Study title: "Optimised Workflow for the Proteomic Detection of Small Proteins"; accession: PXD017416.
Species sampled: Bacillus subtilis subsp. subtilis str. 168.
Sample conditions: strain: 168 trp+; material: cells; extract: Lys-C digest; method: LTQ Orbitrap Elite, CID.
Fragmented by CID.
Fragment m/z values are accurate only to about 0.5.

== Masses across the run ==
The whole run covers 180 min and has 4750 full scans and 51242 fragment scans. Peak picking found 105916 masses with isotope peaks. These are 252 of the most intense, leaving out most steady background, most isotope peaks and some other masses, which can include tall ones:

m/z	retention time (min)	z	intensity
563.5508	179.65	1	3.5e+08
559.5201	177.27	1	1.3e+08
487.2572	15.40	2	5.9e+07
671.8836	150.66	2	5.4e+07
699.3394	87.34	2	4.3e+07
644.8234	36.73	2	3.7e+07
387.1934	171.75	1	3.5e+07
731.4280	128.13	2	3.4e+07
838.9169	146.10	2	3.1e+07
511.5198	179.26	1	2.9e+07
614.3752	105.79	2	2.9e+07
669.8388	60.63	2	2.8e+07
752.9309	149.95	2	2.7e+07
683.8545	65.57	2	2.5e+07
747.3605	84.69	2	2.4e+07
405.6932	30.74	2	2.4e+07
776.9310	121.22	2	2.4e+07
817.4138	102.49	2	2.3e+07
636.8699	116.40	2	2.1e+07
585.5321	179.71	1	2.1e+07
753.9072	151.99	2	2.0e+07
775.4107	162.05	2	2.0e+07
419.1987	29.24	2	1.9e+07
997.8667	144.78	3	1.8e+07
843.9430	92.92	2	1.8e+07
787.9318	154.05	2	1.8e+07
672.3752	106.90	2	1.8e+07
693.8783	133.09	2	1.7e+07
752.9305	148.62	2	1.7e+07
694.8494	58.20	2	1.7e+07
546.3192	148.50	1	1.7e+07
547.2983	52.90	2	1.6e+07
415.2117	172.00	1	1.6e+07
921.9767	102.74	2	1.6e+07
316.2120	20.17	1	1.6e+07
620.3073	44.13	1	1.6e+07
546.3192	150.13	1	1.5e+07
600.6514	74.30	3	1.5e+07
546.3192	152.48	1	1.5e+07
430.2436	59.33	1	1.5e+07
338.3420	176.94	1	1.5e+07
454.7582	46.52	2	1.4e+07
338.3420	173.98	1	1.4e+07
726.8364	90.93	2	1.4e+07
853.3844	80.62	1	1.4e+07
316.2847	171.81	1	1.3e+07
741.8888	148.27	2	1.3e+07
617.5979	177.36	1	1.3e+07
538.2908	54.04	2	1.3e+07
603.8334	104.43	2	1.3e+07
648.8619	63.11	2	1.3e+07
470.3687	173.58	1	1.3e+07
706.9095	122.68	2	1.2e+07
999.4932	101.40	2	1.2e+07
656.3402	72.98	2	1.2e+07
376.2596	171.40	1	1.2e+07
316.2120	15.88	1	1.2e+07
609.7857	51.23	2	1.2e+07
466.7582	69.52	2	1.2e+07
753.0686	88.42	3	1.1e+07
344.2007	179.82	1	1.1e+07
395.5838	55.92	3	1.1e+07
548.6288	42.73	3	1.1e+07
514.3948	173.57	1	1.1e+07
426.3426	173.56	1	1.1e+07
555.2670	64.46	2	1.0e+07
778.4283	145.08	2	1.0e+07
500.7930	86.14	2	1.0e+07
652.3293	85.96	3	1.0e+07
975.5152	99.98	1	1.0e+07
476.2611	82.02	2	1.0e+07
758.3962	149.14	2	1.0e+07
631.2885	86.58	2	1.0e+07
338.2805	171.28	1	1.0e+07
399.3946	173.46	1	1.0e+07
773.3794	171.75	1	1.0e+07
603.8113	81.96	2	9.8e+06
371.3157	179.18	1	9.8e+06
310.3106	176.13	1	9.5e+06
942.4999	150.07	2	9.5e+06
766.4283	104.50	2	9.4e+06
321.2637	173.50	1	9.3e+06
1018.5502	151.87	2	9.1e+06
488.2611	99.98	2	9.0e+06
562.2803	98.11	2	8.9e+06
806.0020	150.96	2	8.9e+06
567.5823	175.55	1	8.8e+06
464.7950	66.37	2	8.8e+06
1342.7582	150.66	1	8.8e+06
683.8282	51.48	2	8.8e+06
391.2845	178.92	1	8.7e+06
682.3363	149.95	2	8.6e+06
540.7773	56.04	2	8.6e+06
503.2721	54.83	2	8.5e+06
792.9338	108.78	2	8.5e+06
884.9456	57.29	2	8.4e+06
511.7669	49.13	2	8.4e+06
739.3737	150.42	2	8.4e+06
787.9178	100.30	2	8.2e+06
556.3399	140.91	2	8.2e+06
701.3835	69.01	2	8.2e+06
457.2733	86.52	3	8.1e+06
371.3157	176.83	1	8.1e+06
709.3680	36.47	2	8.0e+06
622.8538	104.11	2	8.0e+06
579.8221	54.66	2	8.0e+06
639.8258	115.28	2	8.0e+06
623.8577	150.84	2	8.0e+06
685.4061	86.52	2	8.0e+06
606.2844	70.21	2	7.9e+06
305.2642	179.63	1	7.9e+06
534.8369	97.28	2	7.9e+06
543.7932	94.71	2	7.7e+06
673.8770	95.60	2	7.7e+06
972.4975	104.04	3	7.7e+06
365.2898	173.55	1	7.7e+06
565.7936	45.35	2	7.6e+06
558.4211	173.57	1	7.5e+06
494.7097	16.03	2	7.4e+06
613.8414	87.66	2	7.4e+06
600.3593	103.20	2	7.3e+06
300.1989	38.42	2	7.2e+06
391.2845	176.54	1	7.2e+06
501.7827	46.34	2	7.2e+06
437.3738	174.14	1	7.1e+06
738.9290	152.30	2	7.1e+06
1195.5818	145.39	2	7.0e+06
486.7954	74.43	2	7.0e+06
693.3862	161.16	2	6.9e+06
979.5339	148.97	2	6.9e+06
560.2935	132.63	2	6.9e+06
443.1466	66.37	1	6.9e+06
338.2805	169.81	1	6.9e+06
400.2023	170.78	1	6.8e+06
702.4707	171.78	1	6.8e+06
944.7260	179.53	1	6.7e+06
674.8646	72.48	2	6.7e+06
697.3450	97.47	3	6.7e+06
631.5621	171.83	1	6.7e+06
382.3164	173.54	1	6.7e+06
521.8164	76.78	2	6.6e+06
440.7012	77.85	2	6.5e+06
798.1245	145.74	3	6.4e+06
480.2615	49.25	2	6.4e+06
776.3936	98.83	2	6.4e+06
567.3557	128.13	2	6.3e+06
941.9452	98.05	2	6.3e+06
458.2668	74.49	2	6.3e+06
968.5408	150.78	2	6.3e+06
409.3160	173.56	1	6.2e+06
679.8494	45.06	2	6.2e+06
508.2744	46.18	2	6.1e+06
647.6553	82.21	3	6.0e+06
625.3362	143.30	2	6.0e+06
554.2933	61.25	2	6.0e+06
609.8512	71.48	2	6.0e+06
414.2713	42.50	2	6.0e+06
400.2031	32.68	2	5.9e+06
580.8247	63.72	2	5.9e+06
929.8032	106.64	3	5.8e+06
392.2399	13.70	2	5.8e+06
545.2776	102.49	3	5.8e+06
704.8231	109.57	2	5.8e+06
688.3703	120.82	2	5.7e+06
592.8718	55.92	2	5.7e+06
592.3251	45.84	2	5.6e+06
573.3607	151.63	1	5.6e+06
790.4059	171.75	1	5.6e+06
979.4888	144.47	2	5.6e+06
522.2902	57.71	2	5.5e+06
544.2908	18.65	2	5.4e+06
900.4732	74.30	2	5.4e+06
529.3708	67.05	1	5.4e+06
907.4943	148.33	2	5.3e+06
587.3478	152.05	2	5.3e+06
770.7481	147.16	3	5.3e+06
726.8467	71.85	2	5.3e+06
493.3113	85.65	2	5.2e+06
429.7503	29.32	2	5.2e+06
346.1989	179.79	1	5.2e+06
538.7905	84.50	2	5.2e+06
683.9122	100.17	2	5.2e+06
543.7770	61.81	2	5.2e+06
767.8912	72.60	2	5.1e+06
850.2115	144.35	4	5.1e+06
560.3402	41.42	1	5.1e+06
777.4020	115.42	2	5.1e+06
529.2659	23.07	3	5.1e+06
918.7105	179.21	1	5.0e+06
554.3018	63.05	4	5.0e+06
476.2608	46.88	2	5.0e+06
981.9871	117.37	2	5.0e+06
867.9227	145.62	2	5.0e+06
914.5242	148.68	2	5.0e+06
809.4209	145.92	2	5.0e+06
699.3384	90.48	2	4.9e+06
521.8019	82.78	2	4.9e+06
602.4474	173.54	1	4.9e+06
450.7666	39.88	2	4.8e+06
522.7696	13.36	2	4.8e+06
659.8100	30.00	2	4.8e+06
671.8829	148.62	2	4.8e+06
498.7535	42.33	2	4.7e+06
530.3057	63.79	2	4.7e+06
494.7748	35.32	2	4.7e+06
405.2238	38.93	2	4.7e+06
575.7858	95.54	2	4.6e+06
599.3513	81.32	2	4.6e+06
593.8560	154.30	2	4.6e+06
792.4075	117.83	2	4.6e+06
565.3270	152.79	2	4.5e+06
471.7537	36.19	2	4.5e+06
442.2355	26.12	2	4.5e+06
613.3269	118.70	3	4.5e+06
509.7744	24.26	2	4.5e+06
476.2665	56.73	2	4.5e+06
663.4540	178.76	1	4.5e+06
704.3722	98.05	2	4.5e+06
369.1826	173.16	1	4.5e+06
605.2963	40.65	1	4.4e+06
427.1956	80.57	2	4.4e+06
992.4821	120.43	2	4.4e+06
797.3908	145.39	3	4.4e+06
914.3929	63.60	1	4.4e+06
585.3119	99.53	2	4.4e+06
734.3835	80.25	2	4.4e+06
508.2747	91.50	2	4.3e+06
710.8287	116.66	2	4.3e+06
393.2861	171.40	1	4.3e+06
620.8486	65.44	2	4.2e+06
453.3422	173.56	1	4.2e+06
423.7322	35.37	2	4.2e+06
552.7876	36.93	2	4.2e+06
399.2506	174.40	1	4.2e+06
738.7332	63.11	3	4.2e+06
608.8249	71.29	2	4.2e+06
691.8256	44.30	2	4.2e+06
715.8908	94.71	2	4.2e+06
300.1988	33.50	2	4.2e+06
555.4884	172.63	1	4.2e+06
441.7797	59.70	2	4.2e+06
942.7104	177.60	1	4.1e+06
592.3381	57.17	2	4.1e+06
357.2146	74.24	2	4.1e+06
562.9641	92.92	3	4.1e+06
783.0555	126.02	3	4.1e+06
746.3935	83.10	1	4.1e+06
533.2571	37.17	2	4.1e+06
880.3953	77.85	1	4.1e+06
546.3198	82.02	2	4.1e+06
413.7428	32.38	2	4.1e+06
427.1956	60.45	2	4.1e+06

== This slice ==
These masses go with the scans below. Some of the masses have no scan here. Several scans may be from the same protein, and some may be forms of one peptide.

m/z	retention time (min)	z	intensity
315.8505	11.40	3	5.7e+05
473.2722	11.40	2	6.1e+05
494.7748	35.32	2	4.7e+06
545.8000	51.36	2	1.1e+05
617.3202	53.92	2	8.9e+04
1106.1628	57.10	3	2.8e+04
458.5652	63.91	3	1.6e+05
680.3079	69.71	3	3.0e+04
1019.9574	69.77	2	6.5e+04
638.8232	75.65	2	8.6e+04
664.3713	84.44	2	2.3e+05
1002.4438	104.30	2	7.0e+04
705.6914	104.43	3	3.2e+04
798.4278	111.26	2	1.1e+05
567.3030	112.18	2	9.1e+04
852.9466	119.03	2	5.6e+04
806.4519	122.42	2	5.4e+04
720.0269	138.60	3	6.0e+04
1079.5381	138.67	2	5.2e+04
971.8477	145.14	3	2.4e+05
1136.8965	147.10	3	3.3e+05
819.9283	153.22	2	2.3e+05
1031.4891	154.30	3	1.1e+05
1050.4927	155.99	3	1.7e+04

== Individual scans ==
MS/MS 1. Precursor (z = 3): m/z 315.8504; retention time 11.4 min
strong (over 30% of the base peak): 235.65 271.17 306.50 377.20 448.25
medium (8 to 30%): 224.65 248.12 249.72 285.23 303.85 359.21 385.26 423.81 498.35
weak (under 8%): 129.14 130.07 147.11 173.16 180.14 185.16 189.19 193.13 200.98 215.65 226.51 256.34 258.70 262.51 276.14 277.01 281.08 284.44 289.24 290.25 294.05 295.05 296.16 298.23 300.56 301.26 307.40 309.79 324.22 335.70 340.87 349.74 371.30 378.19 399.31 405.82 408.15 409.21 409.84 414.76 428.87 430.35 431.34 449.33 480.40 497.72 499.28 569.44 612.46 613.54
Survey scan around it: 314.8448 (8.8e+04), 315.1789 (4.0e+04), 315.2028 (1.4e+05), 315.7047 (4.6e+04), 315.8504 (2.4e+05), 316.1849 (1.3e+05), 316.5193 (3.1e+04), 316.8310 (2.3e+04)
Peak assignments:
  248.12 y2
  377.20 y3
  448.25 y4
  224.65 y4++
  423.81 y7++
  385.26 b3
  498.35 b4
  249.72 b4++
  569.44 b5
  285.23 b5++
  349.74 b6++
  359.21 y3-H2O
  378.19 y3 M+1
  449.33 y4 M+1
  499.28 b4 M+1
Candidates, best first:
1. VREIAETK [secure, 99%]
From: Large ribosomal subunit protein uL11 (rplK, Q06796)

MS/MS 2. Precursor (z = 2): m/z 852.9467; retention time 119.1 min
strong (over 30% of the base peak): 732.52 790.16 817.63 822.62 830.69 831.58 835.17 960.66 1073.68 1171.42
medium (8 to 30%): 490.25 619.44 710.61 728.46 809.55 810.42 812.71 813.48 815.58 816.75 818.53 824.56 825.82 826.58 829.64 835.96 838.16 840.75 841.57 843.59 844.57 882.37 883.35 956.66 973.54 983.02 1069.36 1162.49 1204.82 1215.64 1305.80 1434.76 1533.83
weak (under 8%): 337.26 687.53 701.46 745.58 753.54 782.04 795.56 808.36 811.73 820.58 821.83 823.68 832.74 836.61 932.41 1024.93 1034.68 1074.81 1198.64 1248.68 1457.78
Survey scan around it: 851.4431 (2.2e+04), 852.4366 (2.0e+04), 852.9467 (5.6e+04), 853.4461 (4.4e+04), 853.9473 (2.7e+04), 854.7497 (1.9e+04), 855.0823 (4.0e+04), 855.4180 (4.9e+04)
Peak assignments:
  490.25 y4
  619.44 y5
  732.52 y6
  960.66 y8
  1073.68 y9
  1204.82 y10
  1305.80 y11
  1434.76 y12
  1533.83 y13
  745.58 b6
  973.54 b8
  1215.64 b10
  1457.78 b12
  728.46 b6-NH3
  841.57 b7-NH3
  956.66 b8-NH3
  1198.64 b10-NH3
  1074.81 y9 M+1
Candidates, best first:
1. K[+43.0058]VETMLLDLENQTK [uncertain, 50%]
2. [+43.0058]-KVETMLLDLENQTK [outside chance, 35%]
From: Methyl-accepting chemotaxis protein McpC (mcpC, P54576)

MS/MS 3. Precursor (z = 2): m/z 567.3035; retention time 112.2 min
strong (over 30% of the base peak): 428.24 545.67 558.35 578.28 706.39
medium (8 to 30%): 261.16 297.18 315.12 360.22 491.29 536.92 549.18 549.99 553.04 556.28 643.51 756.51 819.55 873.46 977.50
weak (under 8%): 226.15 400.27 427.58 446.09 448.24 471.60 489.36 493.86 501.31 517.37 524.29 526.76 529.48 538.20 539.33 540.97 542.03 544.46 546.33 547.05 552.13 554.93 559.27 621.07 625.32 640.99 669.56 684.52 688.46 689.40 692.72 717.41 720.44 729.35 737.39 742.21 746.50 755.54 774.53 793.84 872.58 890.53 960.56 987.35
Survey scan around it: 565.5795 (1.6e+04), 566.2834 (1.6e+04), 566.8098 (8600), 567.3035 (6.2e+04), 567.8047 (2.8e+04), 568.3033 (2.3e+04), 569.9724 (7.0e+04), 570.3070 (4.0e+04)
Peak assignments:
  261.16 y2
  360.22 y3
  491.29 y4
  578.28 y5
  706.39 y6
  819.55 y7
  890.53 y8
  977.50 y9
  315.12 b3
  428.24 b4
  556.28 b5
  774.53 b7
  873.46 b8
  960.56 y9-NH3
  226.15 b2-H2O
  297.18 b3-H2O
  539.33 b5-NH3
  625.32 b6-H2O
  756.51 b7-H2O
  400.27 a4
  558.35 prec-H2O++
Candidates, best first:
1. [+43.0058]-LSAIQSMVNK [probable, 90%]
From: Methyl-accepting chemotaxis protein McpC (mcpC, P54576)

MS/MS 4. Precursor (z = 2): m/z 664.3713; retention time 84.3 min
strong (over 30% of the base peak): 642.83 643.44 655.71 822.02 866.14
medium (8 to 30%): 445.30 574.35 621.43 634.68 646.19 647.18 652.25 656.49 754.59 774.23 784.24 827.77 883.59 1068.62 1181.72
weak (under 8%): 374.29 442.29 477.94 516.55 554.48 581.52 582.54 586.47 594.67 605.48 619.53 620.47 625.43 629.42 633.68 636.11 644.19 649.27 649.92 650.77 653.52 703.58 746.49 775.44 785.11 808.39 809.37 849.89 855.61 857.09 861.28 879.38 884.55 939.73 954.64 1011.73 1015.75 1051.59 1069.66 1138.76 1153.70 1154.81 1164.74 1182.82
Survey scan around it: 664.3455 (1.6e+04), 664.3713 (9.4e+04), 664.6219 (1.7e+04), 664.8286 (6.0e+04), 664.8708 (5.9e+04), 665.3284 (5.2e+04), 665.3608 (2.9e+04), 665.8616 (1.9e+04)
Peak assignments:
  374.29 y4
  445.30 y5
  574.35 y6
  1015.75 y10
  586.47 y11++
  554.48 b4
  625.43 b5
  754.59 b6
  883.59 b7
  954.64 b8
  1011.73 b9
  1068.62 b10
  1181.72 b11
  1051.59 b10-NH3
  1164.74 b11-NH3
  655.71 prec-H2O++
  884.55 b7 M+1
  1069.66 b10 M+1
  1182.82 b11 M+1
Candidates, best first:
1. [+43.0058]-IRQIAEEAGGIK [favoured, 75%]
From: Methyl-accepting chemotaxis protein McpC (mcpC, P54576), if the peptide is right

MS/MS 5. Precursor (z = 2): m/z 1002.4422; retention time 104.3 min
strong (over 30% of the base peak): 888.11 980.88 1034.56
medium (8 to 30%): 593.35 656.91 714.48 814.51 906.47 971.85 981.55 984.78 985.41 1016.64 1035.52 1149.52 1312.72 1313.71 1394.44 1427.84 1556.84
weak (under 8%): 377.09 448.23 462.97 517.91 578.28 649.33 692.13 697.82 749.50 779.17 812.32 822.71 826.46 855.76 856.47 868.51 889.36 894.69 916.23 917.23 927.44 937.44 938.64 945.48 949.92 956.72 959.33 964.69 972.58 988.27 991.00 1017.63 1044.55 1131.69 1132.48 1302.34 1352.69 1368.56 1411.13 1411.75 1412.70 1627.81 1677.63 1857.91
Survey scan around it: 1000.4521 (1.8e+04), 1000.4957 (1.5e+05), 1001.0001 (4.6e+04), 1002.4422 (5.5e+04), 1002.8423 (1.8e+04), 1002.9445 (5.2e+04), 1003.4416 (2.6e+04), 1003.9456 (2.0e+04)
Peak assignments:
  593.35 y4
  749.50 y5
  937.44 y7
  1034.56 y8
  517.91 y8++
  1149.52 y9
  1312.72 y10
  656.91 y10++
  1427.84 y11
  714.48 y11++
  1556.84 y12
  779.17 y12++
  1627.81 y13
  814.51 y13++
  888.11 y14++
  945.48 y15++
  377.09 b3
  448.23 b4
  692.13 b6
  1411.75 b12
  1857.91 b15
  1016.64 y8-H2O
  1131.69 y9-H2O
  1394.44 b12-NH3
  1677.63 b14-NH3
  1035.52 y8 M+1
  1313.71 y10 M+1
  1412.70 b12 M+1
Candidates, best first:
1. [+43.0058]-ADFAEDYDPTSRPWYK [probable, 90%]
From: Methyl-accepting chemotaxis protein McpC (mcpC, P54576)

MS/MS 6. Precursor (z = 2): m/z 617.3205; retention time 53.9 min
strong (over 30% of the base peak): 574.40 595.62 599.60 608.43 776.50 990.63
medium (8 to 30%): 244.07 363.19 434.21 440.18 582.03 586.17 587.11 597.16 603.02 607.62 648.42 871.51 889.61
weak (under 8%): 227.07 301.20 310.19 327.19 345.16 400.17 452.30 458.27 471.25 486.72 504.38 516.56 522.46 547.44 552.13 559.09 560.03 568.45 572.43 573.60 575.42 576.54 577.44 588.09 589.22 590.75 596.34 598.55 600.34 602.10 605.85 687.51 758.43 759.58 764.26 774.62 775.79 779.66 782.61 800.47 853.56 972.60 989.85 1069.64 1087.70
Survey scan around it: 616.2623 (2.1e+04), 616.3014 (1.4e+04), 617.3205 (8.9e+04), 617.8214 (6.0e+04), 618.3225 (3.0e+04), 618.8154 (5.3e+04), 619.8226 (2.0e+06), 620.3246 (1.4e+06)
Peak assignments:
  363.19 y3
  434.21 y4
  547.44 y5
  648.42 y6
  776.50 y7
  889.61 y8
  990.63 y9
  244.07 b2
  345.16 b3
  458.27 b4
  586.17 b5
  687.51 b6
  800.47 b7
  871.51 b8
  1087.70 b10
  758.43 y7-H2O
  972.60 y9-H2O
  227.07 b2-NH3
  327.19 b3-H2O
  440.18 b4-H2O
  853.56 b8-H2O
  1069.64 b10-H2O
  608.43 prec-H2O++
  759.58 y7-H2O M+1
Candidates, best first:
1. DQTLQTIASEK [secure, 99%]
From: Methyl-accepting chemotaxis protein McpC (mcpC, P54576)

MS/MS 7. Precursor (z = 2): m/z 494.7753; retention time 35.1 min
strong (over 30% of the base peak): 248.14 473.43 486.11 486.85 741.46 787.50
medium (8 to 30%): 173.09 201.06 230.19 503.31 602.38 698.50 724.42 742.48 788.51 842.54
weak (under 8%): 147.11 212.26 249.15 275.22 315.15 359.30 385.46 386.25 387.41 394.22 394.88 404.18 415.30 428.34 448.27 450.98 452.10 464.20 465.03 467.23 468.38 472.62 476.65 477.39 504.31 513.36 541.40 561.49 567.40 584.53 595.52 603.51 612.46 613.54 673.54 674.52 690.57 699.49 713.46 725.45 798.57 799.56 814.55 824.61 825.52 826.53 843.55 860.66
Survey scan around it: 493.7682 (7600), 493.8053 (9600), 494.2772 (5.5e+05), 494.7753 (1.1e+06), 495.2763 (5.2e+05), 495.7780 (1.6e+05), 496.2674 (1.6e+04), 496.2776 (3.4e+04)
Against scan 1, this peptide measures about 43.01 Da heavier. Shared peaks include scan 1's y2 and y4. Moved by the same mass: scan 1's b3 to 428.34, b4 to 541.40, b5 to 612.46.
Peak assignments:
  147.11 y1
  248.14 y2
  448.27 y4
  561.49 y5
  690.57 y6
  428.34 b3
  541.40 b4
  612.46 b5
  741.46 b6
  842.54 b7
  230.19 y2-H2O
  359.30 y3-H2O
  595.52 b5-NH3
  724.42 b6-NH3
  824.61 b7-H2O
  825.52 b7-NH3
  486.11 prec-H2O++
  613.54 b5 M+1
  725.45 b6-NH3 M+1
  742.48 b6 M+1
  826.53 b7-NH3 M+1
  843.55 b7 M+1
Candidates, best first:
1. [+43.0058]-VREIAETK [probable, 85%]
From: Large ribosomal subunit protein uL11 (rplK, Q06796)

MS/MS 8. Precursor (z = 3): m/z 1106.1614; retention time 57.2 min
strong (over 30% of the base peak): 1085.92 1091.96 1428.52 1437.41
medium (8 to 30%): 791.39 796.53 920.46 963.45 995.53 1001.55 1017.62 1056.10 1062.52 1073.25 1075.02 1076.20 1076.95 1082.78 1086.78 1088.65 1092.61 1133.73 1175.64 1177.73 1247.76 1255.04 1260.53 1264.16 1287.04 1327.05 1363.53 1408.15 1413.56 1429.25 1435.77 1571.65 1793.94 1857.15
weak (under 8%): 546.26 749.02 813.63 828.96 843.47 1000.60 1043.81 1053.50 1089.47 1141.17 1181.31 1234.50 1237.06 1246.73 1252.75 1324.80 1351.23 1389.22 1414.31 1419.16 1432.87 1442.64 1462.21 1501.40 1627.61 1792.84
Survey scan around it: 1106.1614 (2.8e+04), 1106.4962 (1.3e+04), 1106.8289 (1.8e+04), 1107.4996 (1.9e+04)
Peak assignments:
  791.39 y7
  920.46 y8
  1133.73 y10
  1246.73 y11
  1792.84 y17
  1252.75 y23++
  1437.41 y27++
  1501.40 y28++
  1043.81 y30+++
  1073.25 y31+++
  813.63 b9
  1091.96 b22++
  1351.23 y25-H2O++
  1001.55 y9-H2O or y28+++
  1428.52 y27-H2O++ or y27-NH3++
  1793.94 y17 M+1
Candidates, best first:
1. [+43.0058]-GSGAKPGTNPETC[+57.0215]SHC[+57.0215]GGSGQLNVEQNTPFGK [outside chance, 30%]
From: Chaperone protein DnaJ (dnaJ, P17631), if the peptide is right

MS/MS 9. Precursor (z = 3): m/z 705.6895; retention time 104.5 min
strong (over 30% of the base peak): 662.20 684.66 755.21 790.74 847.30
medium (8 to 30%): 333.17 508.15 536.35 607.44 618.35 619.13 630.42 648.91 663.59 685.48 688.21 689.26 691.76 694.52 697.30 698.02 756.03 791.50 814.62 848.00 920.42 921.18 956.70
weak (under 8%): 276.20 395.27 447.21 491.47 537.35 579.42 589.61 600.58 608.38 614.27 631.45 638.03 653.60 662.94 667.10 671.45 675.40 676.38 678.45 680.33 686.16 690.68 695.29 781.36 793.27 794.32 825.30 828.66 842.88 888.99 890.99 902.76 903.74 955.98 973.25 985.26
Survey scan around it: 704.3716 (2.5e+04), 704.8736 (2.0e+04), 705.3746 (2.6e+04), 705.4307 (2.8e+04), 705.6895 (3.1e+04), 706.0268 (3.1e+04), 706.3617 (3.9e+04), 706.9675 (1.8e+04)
Peak assignments:
  630.42 y6
  618.35 y12++
  662.20 y13++
  697.30 y14++
  755.21 y15++
  790.74 y16++
  847.30 y17++
  920.42 y18++
  955.98 y19++
  276.20 b3
  536.35 b5
  607.44 b6
  793.27 b8
  956.70 b19++
  608.38 b6 M+1
Candidates, best first:
1. GFAFLADASGNLLAHPSNQGK [secure, 99%]
From: Methyl-accepting chemotaxis protein McpC (mcpC, P54576)

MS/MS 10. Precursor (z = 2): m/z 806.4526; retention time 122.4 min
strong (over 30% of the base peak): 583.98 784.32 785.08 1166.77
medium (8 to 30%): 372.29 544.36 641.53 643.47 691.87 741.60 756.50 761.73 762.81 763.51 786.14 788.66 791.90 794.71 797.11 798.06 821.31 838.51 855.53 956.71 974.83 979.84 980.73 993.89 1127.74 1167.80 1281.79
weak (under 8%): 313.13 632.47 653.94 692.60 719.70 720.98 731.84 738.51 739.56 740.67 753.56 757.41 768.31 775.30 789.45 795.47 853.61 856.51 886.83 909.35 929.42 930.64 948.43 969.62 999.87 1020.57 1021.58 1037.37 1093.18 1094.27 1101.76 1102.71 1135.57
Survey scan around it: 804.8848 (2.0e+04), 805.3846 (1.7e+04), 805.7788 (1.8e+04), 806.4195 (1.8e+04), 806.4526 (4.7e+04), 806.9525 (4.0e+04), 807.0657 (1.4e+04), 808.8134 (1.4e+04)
Peak assignments:
  372.29 y3
  544.36 y5
  643.47 y6
  756.50 y7
  855.53 y8
  956.71 y9
  1166.77 y11
  583.98 y11++
  1281.79 y12
  641.53 y12++
  691.87 y13++
  741.60 y14++
  757.41 b7
  856.51 b8
  969.62 b9
  738.51 y7-H2O
  313.13 b3-H2O
  838.51 b8-H2O or y8-NH3
  1167.80 y11 M+1
Candidates, best first:
1. [+43.0058]-SVTDPLTVLVGDKPK [probable, 85%]
From: Flagellar motor switch protein FliM (fliM, P23453)

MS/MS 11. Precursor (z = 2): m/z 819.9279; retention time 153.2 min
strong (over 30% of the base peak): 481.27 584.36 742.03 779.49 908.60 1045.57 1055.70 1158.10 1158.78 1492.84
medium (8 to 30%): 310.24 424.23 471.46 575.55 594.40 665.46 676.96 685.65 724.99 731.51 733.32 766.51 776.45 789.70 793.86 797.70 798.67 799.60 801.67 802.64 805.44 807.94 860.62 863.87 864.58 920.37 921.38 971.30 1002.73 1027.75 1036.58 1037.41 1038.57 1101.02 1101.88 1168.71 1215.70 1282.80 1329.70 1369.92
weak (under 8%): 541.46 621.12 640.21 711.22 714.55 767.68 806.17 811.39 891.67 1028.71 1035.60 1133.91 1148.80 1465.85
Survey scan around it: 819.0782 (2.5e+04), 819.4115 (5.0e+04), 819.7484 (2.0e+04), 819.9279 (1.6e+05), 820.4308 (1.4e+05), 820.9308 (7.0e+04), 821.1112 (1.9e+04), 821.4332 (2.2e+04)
Peak assignments:
  310.24 y2
  424.23 y3
  481.27 y4
  594.40 y5
  665.46 y6
  779.49 y7
  908.60 y8
  1055.70 y9
  1168.71 y10
  1282.80 y11
  685.65 y12++
  742.03 y13++
  471.46 b4
  584.36 b5
  731.51 b6
  860.62 b7
  1045.57 b9
  1158.78 b10
  1215.70 b11
  1329.70 b12
  1492.84 b13
  1465.85 y13-NH3
  714.55 b6-NH3
Candidates, best first:
1. [+43.0058]-IISNLFENALGNYK [probable, 90%]
From: Flagellar motor switch protein FliM (fliM, P23453)

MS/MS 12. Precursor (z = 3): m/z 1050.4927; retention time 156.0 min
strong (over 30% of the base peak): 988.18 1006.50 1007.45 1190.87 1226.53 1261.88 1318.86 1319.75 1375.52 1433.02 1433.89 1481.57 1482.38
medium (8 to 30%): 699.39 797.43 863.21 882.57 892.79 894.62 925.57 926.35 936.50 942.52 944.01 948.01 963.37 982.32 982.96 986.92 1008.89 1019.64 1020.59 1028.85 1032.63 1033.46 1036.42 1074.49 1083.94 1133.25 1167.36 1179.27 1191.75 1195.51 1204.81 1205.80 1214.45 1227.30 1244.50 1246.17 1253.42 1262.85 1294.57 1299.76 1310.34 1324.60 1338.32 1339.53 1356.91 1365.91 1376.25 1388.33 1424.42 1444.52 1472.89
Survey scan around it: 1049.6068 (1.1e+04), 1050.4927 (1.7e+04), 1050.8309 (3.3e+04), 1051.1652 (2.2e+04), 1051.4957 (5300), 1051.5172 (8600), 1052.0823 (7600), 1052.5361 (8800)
Peak assignments:
  1019.64 y9
  882.57 y16++
  948.01 y17++
  1133.25 y21++
  1190.87 y22++
  1226.53 y23++
  1261.88 y24++
  1318.86 y25++
  1375.52 y26++
  1433.02 y27++
  1481.57 y28++
  988.18 y28+++
  699.39 b6
  1338.32 b25++
  1444.52 b27++
  1006.50 b28+++
  1020.59 y9 M+1
Candidates, best first:
1. [+57.0215]-MPDLNAADVEAAMRMVEGTARSMGIVIED [probable, 85%]
From: Large ribosomal subunit protein uL11 (rplK, Q06796)

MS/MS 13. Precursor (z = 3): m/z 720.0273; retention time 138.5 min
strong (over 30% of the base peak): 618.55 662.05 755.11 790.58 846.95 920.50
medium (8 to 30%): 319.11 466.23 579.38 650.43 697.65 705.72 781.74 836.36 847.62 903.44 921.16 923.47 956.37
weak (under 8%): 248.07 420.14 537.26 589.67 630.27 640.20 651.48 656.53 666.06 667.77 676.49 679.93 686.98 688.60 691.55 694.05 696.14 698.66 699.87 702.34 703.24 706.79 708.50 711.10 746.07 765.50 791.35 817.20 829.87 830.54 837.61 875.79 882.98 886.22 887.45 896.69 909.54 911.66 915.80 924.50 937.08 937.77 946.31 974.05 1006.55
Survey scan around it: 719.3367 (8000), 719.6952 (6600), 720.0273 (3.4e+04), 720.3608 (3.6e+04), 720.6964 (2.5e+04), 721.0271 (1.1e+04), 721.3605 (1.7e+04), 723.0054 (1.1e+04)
Against scan 9, this peptide measures about 43.01 Da heavier. The peaks in common include scan 9's y12++, y13++, y14++, y15++, y16++, y17++, y18++ and y19++. Shifted by that mass: scan 9's b3 to 319.11, b5 to 579.38, b6 to 650.43, b8 to 836.36.
Peak assignments:
  630.27 y6
  618.55 y12++
  662.05 y13++
  697.65 y14++
  755.11 y15++
  790.58 y16++
  846.95 y17++
  920.50 y18++
  956.37 y19++
  248.07 b2
  319.11 b3
  466.23 b4
  579.38 b5
  650.43 b6
  836.36 b8
  923.47 b9
  1006.55 b20++
  781.74 y16-H2O++ or y16-NH3++
  651.48 b6 M+1
  924.50 b9 M+1
Candidates, best first:
1. [+43.0058]-GFAFLADASGNLLAHPSNQGK [probable, 90%]
From: Methyl-accepting chemotaxis protein McpC (mcpC, P54576)

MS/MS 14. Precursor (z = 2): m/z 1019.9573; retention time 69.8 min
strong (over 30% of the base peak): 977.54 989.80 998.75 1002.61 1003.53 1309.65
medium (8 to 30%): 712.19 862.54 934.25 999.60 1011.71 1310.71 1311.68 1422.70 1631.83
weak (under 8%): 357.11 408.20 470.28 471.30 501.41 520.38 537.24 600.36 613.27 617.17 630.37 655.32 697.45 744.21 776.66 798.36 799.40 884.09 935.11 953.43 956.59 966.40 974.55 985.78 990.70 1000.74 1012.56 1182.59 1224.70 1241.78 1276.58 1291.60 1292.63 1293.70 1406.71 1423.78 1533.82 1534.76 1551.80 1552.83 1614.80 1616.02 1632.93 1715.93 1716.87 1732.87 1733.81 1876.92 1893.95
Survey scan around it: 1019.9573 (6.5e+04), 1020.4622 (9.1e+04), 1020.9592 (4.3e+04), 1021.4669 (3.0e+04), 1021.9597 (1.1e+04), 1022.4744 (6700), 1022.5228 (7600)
Peak assignments:
  408.20 y3
  537.24 y4
  697.45 y5
  798.36 y6
  1309.65 y10
  655.32 y10++
  1422.70 y11
  712.19 y11++
  1551.80 y12
  934.25 y15++
  1241.78 b10
  1631.83 b13
  1732.87 b14
  1291.60 y10-H2O
  1533.82 y12-H2O
  357.11 b3-H2O
  470.28 b4-H2O
  600.36 b5-NH3
  1224.70 b10-NH3
  1614.80 b13-NH3
  1715.93 b14-NH3
  1310.71 y10 M+1
  1423.78 y11 M+1
  1552.83 y12 M+1
  1632.93 b13 M+1
  1716.87 b14-NH3 M+1
  1733.81 b14 M+1
Candidates, best first:
1. [+43.0058]-ETTIEIPREETC[+57.0215]ETC[+57.0215]K [probable, 85%]
From: Chaperone protein DnaJ (dnaJ, P17631)

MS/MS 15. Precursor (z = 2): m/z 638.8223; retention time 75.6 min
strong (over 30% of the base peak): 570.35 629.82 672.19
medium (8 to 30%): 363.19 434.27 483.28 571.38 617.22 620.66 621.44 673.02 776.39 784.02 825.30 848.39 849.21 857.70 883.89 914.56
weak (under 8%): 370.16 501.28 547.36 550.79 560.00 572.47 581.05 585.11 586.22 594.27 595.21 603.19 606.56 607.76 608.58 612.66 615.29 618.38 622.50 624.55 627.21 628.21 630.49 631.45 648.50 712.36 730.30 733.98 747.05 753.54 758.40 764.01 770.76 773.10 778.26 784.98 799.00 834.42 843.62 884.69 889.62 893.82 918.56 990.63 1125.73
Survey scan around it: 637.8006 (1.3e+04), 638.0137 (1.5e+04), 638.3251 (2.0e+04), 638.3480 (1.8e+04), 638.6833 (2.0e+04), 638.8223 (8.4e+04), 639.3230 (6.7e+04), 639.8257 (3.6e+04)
Relative to scan 6, this peptide measures about 43.00 Da heavier. Recurring here: that scan's y3, y4, y5, y6, y7, y8 and y9. Moved by the same mass: that scan's b4 to 501.28, b6 to 730.30, b7 to 843.62, b8 to 914.56.
Peak assignments:
  363.19 y3
  434.27 y4
  547.36 y5
  648.50 y6
  776.39 y7
  889.62 y8
  990.63 y9
  501.28 b4
  730.30 b6
  843.62 b7
  914.56 b8
  758.40 y7-H2O
  370.16 b3-H2O
  483.28 b4-H2O
  712.36 b6-H2O
  825.30 b7-H2O
  629.82 prec-H2O++
Candidates, best first:
1. [+43.0058]-DQTLQTIASEK [probable, 85%]
From: Methyl-accepting chemotaxis protein McpC (mcpC, P54576)

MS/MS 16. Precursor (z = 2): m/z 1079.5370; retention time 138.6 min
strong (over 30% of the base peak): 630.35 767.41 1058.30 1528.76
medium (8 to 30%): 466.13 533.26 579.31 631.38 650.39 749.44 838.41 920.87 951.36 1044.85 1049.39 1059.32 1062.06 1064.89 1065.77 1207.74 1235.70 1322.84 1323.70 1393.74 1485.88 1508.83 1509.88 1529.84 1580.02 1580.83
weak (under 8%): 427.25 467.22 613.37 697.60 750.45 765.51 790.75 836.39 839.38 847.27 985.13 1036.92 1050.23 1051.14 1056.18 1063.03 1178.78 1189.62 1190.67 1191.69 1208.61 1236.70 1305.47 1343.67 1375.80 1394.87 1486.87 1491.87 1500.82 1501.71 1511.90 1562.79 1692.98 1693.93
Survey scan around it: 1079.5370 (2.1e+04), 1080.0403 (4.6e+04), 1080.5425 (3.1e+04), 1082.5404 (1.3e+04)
Same neutral mass as scan 13, in a different charge state and at about the same time. Shared peaks include that scan's b4, b5, b6, b8, y6 and y14++.
Peak assignments:
  533.26 y5
  630.35 y6
  767.41 y7
  838.41 y8
  951.36 y9
  1178.78 y11
  1235.70 y12
  1322.84 y13
  1393.74 y14
  697.60 y14++
  1508.83 y15
  1692.98 y17
  466.13 b4
  579.31 b5
  650.39 b6
  765.51 b7
  836.39 b8
  1207.74 b12
  1528.76 b15
  613.37 y6-NH3
  749.44 y7-H2O
  1375.80 y14-H2O
  1491.87 y15-NH3
  1562.79 y16-NH3
  1189.62 b12-H2O
  1190.67 b12-NH3
  1511.90 b15-NH3
  1500.82 a15
  467.22 b4 M+1
  631.38 y6 M+1
  839.38 y8 M+1
  1191.69 b12-NH3 M+1
  1208.61 b12 M+1
  1236.70 y12 M+1
  1323.70 y13 M+1
  1394.87 y14 M+1
  1509.88 y15 M+1
  1529.84 b15 M+1
  1693.93 y17 M+1
Candidates, best first:
1. [+43.0058]-GFAFLADASGNLLAHPSNQGK [favoured, 80%]
From: Methyl-accepting chemotaxis protein McpC (mcpC, P54576), if the peptide is right

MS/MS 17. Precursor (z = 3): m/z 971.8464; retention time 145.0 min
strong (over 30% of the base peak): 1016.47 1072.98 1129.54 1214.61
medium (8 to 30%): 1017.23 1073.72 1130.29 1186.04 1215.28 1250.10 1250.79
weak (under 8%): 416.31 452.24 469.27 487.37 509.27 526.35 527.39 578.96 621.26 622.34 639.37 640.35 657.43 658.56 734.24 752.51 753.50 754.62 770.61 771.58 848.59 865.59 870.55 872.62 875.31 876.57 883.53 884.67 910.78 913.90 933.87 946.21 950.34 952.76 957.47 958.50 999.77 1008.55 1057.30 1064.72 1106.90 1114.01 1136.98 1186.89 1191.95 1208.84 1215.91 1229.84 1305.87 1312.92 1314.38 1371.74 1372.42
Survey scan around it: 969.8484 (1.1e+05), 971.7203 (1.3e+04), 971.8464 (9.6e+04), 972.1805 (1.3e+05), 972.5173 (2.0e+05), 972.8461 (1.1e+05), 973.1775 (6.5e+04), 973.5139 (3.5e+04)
Peak assignments:
  622.34 y10++
  1016.47 y17++
  1072.98 y18++
  1129.54 y19++
  1186.04 y20++
  1214.61 y21++
  1250.10 y22++
  487.37 b5
  657.43 b7
  770.61 b8
  883.53 b9
  469.27 b5-H2O
  526.35 b6-H2O
  639.37 b7-H2O
  752.51 b8-H2O
  865.59 b9-H2O
  658.56 b7 M+1
  771.58 b8 M+1
  884.67 b9 M+1
Candidates, best first:
1. TADQAGLIIPVEISVYEDRSFTFITK [probable, 90%]
From: Large ribosomal subunit protein uL11 (rplK, Q06796)

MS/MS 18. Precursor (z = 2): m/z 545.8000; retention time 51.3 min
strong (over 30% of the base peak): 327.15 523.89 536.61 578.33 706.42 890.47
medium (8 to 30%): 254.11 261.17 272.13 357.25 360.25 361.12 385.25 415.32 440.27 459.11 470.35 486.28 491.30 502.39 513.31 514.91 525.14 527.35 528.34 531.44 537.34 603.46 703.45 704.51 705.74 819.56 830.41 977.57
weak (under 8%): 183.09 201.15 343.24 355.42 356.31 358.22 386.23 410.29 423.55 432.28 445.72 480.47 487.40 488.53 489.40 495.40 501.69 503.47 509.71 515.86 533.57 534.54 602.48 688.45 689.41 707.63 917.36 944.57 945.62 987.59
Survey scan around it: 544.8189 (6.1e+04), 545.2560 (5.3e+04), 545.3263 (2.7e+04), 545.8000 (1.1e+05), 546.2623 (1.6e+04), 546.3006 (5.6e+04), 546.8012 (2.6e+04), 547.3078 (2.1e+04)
Relative to scan 3, this peptide measures about 43.01 Da lighter. The peaks in common include that scan's y2, y3, y4, y5, y6, y7, y8 and y9. Shifted by that mass: that scan's b3 to 272.13, b4 to 385.25, b5 to 513.31, b8 to 830.41.
Peak assignments:
  261.17 y2
  360.25 y3
  491.30 y4
  578.33 y5
  706.42 y6
  819.56 y7
  410.29 y7++
  890.47 y8
  445.72 y8++
  977.57 y9
  201.15 b2
  272.13 b3
  385.25 b4
  513.31 b5
  830.41 b8
  944.57 b9
  343.24 y3-NH3
  688.45 y6-H2O
  689.41 y6-NH3
  183.09 b2-H2O
  254.11 b3-H2O
  495.40 b5-H2O
  357.25 a4
  703.45 a7
  536.61 prec-H2O++
  386.23 b4 M+1
  945.62 b9 M+1
Candidates, best first:
1. LSAIQSMVNK [secure, 99%]
From: Methyl-accepting chemotaxis protein McpC (mcpC, P54576)

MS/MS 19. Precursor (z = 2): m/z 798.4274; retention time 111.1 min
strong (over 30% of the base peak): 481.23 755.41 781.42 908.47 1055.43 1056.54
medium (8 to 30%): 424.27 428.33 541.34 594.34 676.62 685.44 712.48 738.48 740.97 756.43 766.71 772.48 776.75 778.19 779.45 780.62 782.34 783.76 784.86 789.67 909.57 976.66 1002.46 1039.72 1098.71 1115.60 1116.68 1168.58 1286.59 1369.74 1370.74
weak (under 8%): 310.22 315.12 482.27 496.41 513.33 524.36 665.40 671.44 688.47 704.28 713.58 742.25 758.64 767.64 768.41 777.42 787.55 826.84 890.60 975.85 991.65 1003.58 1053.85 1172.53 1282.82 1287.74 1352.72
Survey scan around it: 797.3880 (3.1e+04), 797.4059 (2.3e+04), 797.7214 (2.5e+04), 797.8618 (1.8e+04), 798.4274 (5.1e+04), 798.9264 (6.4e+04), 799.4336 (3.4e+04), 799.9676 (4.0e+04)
Relative to scan 11, the neutral mass is about 43.00 Da lighter. The peaks in common include that scan's y4, y5, y6, y7, y8, y9, y10 and y12++. Shifted by that mass: that scan's b4 to 428.33, b5 to 541.34, b6 to 688.47, b9 to 1002.46, b10 to 1115.60.
Peak assignments:
  310.22 y2
  424.27 y3
  481.23 y4
  594.34 y5
  665.40 y6
  779.45 y7
  908.47 y8
  1055.43 y9
  1168.58 y10
  1369.74 y12
  685.44 y12++
  428.33 b4
  541.34 b5
  688.47 b6
  1002.46 b9
  1115.60 b10
  1172.53 b11
  1286.59 b12
  1352.72 y12-NH3
  524.36 b5-NH3
  671.44 b6-NH3
  513.33 a5
  789.67 prec-H2O++
  482.27 y4 M+1
  909.57 y8 M+1
  1003.58 b9 M+1
  1056.54 y9 M+1
  1116.68 b10 M+1
  1287.74 b12 M+1
  1370.74 y12 M+1
Candidates, best first:
1. IISNLFENALGNYK [secure, 99%]
From: Flagellar motor switch protein FliM (fliM, P23453)

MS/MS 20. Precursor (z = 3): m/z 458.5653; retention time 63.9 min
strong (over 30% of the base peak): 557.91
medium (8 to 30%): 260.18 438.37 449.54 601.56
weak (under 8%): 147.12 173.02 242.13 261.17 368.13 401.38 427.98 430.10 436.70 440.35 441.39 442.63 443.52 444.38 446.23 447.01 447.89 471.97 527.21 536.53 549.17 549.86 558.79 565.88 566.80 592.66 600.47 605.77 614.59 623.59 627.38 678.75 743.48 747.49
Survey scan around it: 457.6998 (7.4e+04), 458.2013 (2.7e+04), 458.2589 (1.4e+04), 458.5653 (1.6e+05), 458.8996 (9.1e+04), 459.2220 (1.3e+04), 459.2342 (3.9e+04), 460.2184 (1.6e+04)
Peak assignments:
  260.18 y2
  627.38 y5
  444.38 y7++
  565.88 y9++
  601.56 y10++
  173.02 b1
  600.47 b5
  747.49 b6
  557.91 b9++
  614.59 b10++
  242.13 y2-H2O
Candidates, best first:
1. [+43.0058]-EASRLFHDDIK [probable, 90%]
From: Methyl-accepting chemotaxis protein McpC (mcpC, P54576)

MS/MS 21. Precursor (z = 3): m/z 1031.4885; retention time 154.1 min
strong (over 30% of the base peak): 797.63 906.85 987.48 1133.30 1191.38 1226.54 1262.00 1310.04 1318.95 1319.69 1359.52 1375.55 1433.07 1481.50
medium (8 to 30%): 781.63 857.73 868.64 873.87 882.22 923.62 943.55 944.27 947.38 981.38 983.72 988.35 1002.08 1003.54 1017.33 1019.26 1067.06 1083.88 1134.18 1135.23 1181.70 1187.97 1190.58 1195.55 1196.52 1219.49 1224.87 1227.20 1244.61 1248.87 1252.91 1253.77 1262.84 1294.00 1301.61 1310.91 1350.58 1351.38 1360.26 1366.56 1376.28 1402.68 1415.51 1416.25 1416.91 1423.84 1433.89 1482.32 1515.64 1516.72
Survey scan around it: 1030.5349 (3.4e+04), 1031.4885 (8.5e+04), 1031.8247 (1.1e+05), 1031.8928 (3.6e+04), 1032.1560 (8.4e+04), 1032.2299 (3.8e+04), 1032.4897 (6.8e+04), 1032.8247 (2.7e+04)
Against scan 12, this peptide measures about 57.01 Da lighter. Recurring here: scan 12's y21++, y22++, y23++, y24++, y25++, y26++, y27++ and y28++. Moved by the same mass, divided by the ion's charge: that scan's b25++ to 1310.04, b28+++ to 987.48.
Peak assignments:
  1191.38 y11
  983.72 y18++
  1083.88 y20++
  1133.30 y21++
  1190.58 y22++
  1226.54 y23++
  1262.00 y24++
  1318.95 y25++
  1375.55 y26++
  1433.07 y27++
  1481.50 y28++
  1002.08 b19++
  1224.87 b23++
  1310.04 b25++
  1359.52 b26++
  906.85 b26+++
  987.48 b28+++
Candidates, best first:
1. MPDLNAADVEAAMRMVEGTARSMGIVIED [secure, 99%]
From: Large ribosomal subunit protein uL11 (rplK, Q06796)

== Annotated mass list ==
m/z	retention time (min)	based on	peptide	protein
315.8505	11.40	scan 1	VREIAETK	rplK
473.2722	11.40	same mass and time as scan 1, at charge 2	VREIAETK	rplK
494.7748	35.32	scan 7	[+43.0058]-VREIAETK	rplK
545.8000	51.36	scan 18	LSAIQSMVNK	mcpC
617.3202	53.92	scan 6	DQTLQTIASEK	mcpC
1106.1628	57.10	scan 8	[+43.0058]-GSGAKPGTNPETC[+57.0215]SHC[+57.0215]GGSGQLNVEQNTPFGK (only a guess)	dnaJ, if the peptide is right
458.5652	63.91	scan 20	[+43.0058]-EASRLFHDDIK	mcpC
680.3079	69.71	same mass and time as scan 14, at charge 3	[+43.0058]-ETTIEIPREETC[+57.0215]ETC[+57.0215]K	dnaJ
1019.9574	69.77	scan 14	[+43.0058]-ETTIEIPREETC[+57.0215]ETC[+57.0215]K	dnaJ
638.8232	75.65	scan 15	[+43.0058]-DQTLQTIASEK	mcpC
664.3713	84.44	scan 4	[+43.0058]-IRQIAEEAGGIK (uncertain)	mcpC, if the peptide is right
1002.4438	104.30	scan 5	[+43.0058]-ADFAEDYDPTSRPWYK	mcpC
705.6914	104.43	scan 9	GFAFLADASGNLLAHPSNQGK	mcpC
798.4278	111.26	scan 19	IISNLFENALGNYK	fliM
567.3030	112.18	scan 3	[+43.0058]-LSAIQSMVNK	mcpC
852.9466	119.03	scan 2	K[+43.0058]VETMLLDLENQTK (site uncertain)	mcpC
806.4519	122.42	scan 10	[+43.0058]-SVTDPLTVLVGDKPK	fliM
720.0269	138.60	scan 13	[+43.0058]-GFAFLADASGNLLAHPSNQGK	mcpC
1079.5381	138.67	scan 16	[+43.0058]-GFAFLADASGNLLAHPSNQGK (uncertain)	mcpC, if the peptide is right
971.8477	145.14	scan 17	TADQAGLIIPVEISVYEDRSFTFITK	rplK
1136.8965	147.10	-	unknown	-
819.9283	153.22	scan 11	[+43.0058]-IISNLFENALGNYK	fliM
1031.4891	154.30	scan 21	MPDLNAADVEAAMRMVEGTARSMGIVIED	rplK
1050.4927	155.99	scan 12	[+57.0215]-MPDLNAADVEAAMRMVEGTARSMGIVIED	rplK

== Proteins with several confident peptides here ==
- Scans 1, 7, 12, 17 and 21: 3 peptides of Large ribosomal subunit protein uL11 (rplK, Q06796). These scans cover residues 46-71 and 105-141 of its 141 residues.
- Scans 2, 3, 5, 6, 9, 13, 15, 18 and 20: 6 peptides of Methyl-accepting chemotaxis protein McpC (mcpC, P54576). These scans cover residues 85-95, 122-137, 184-193, 200-220, 225-235 and 456-469 of its 655 residues. Scans 4 and 16 may belong here too.
- Scans 10, 11 and 19: 2 peptides of Flagellar motor switch protein FliM (fliM, P23453). These scans cover residues 153-166 and 290-304 of its 332 residues.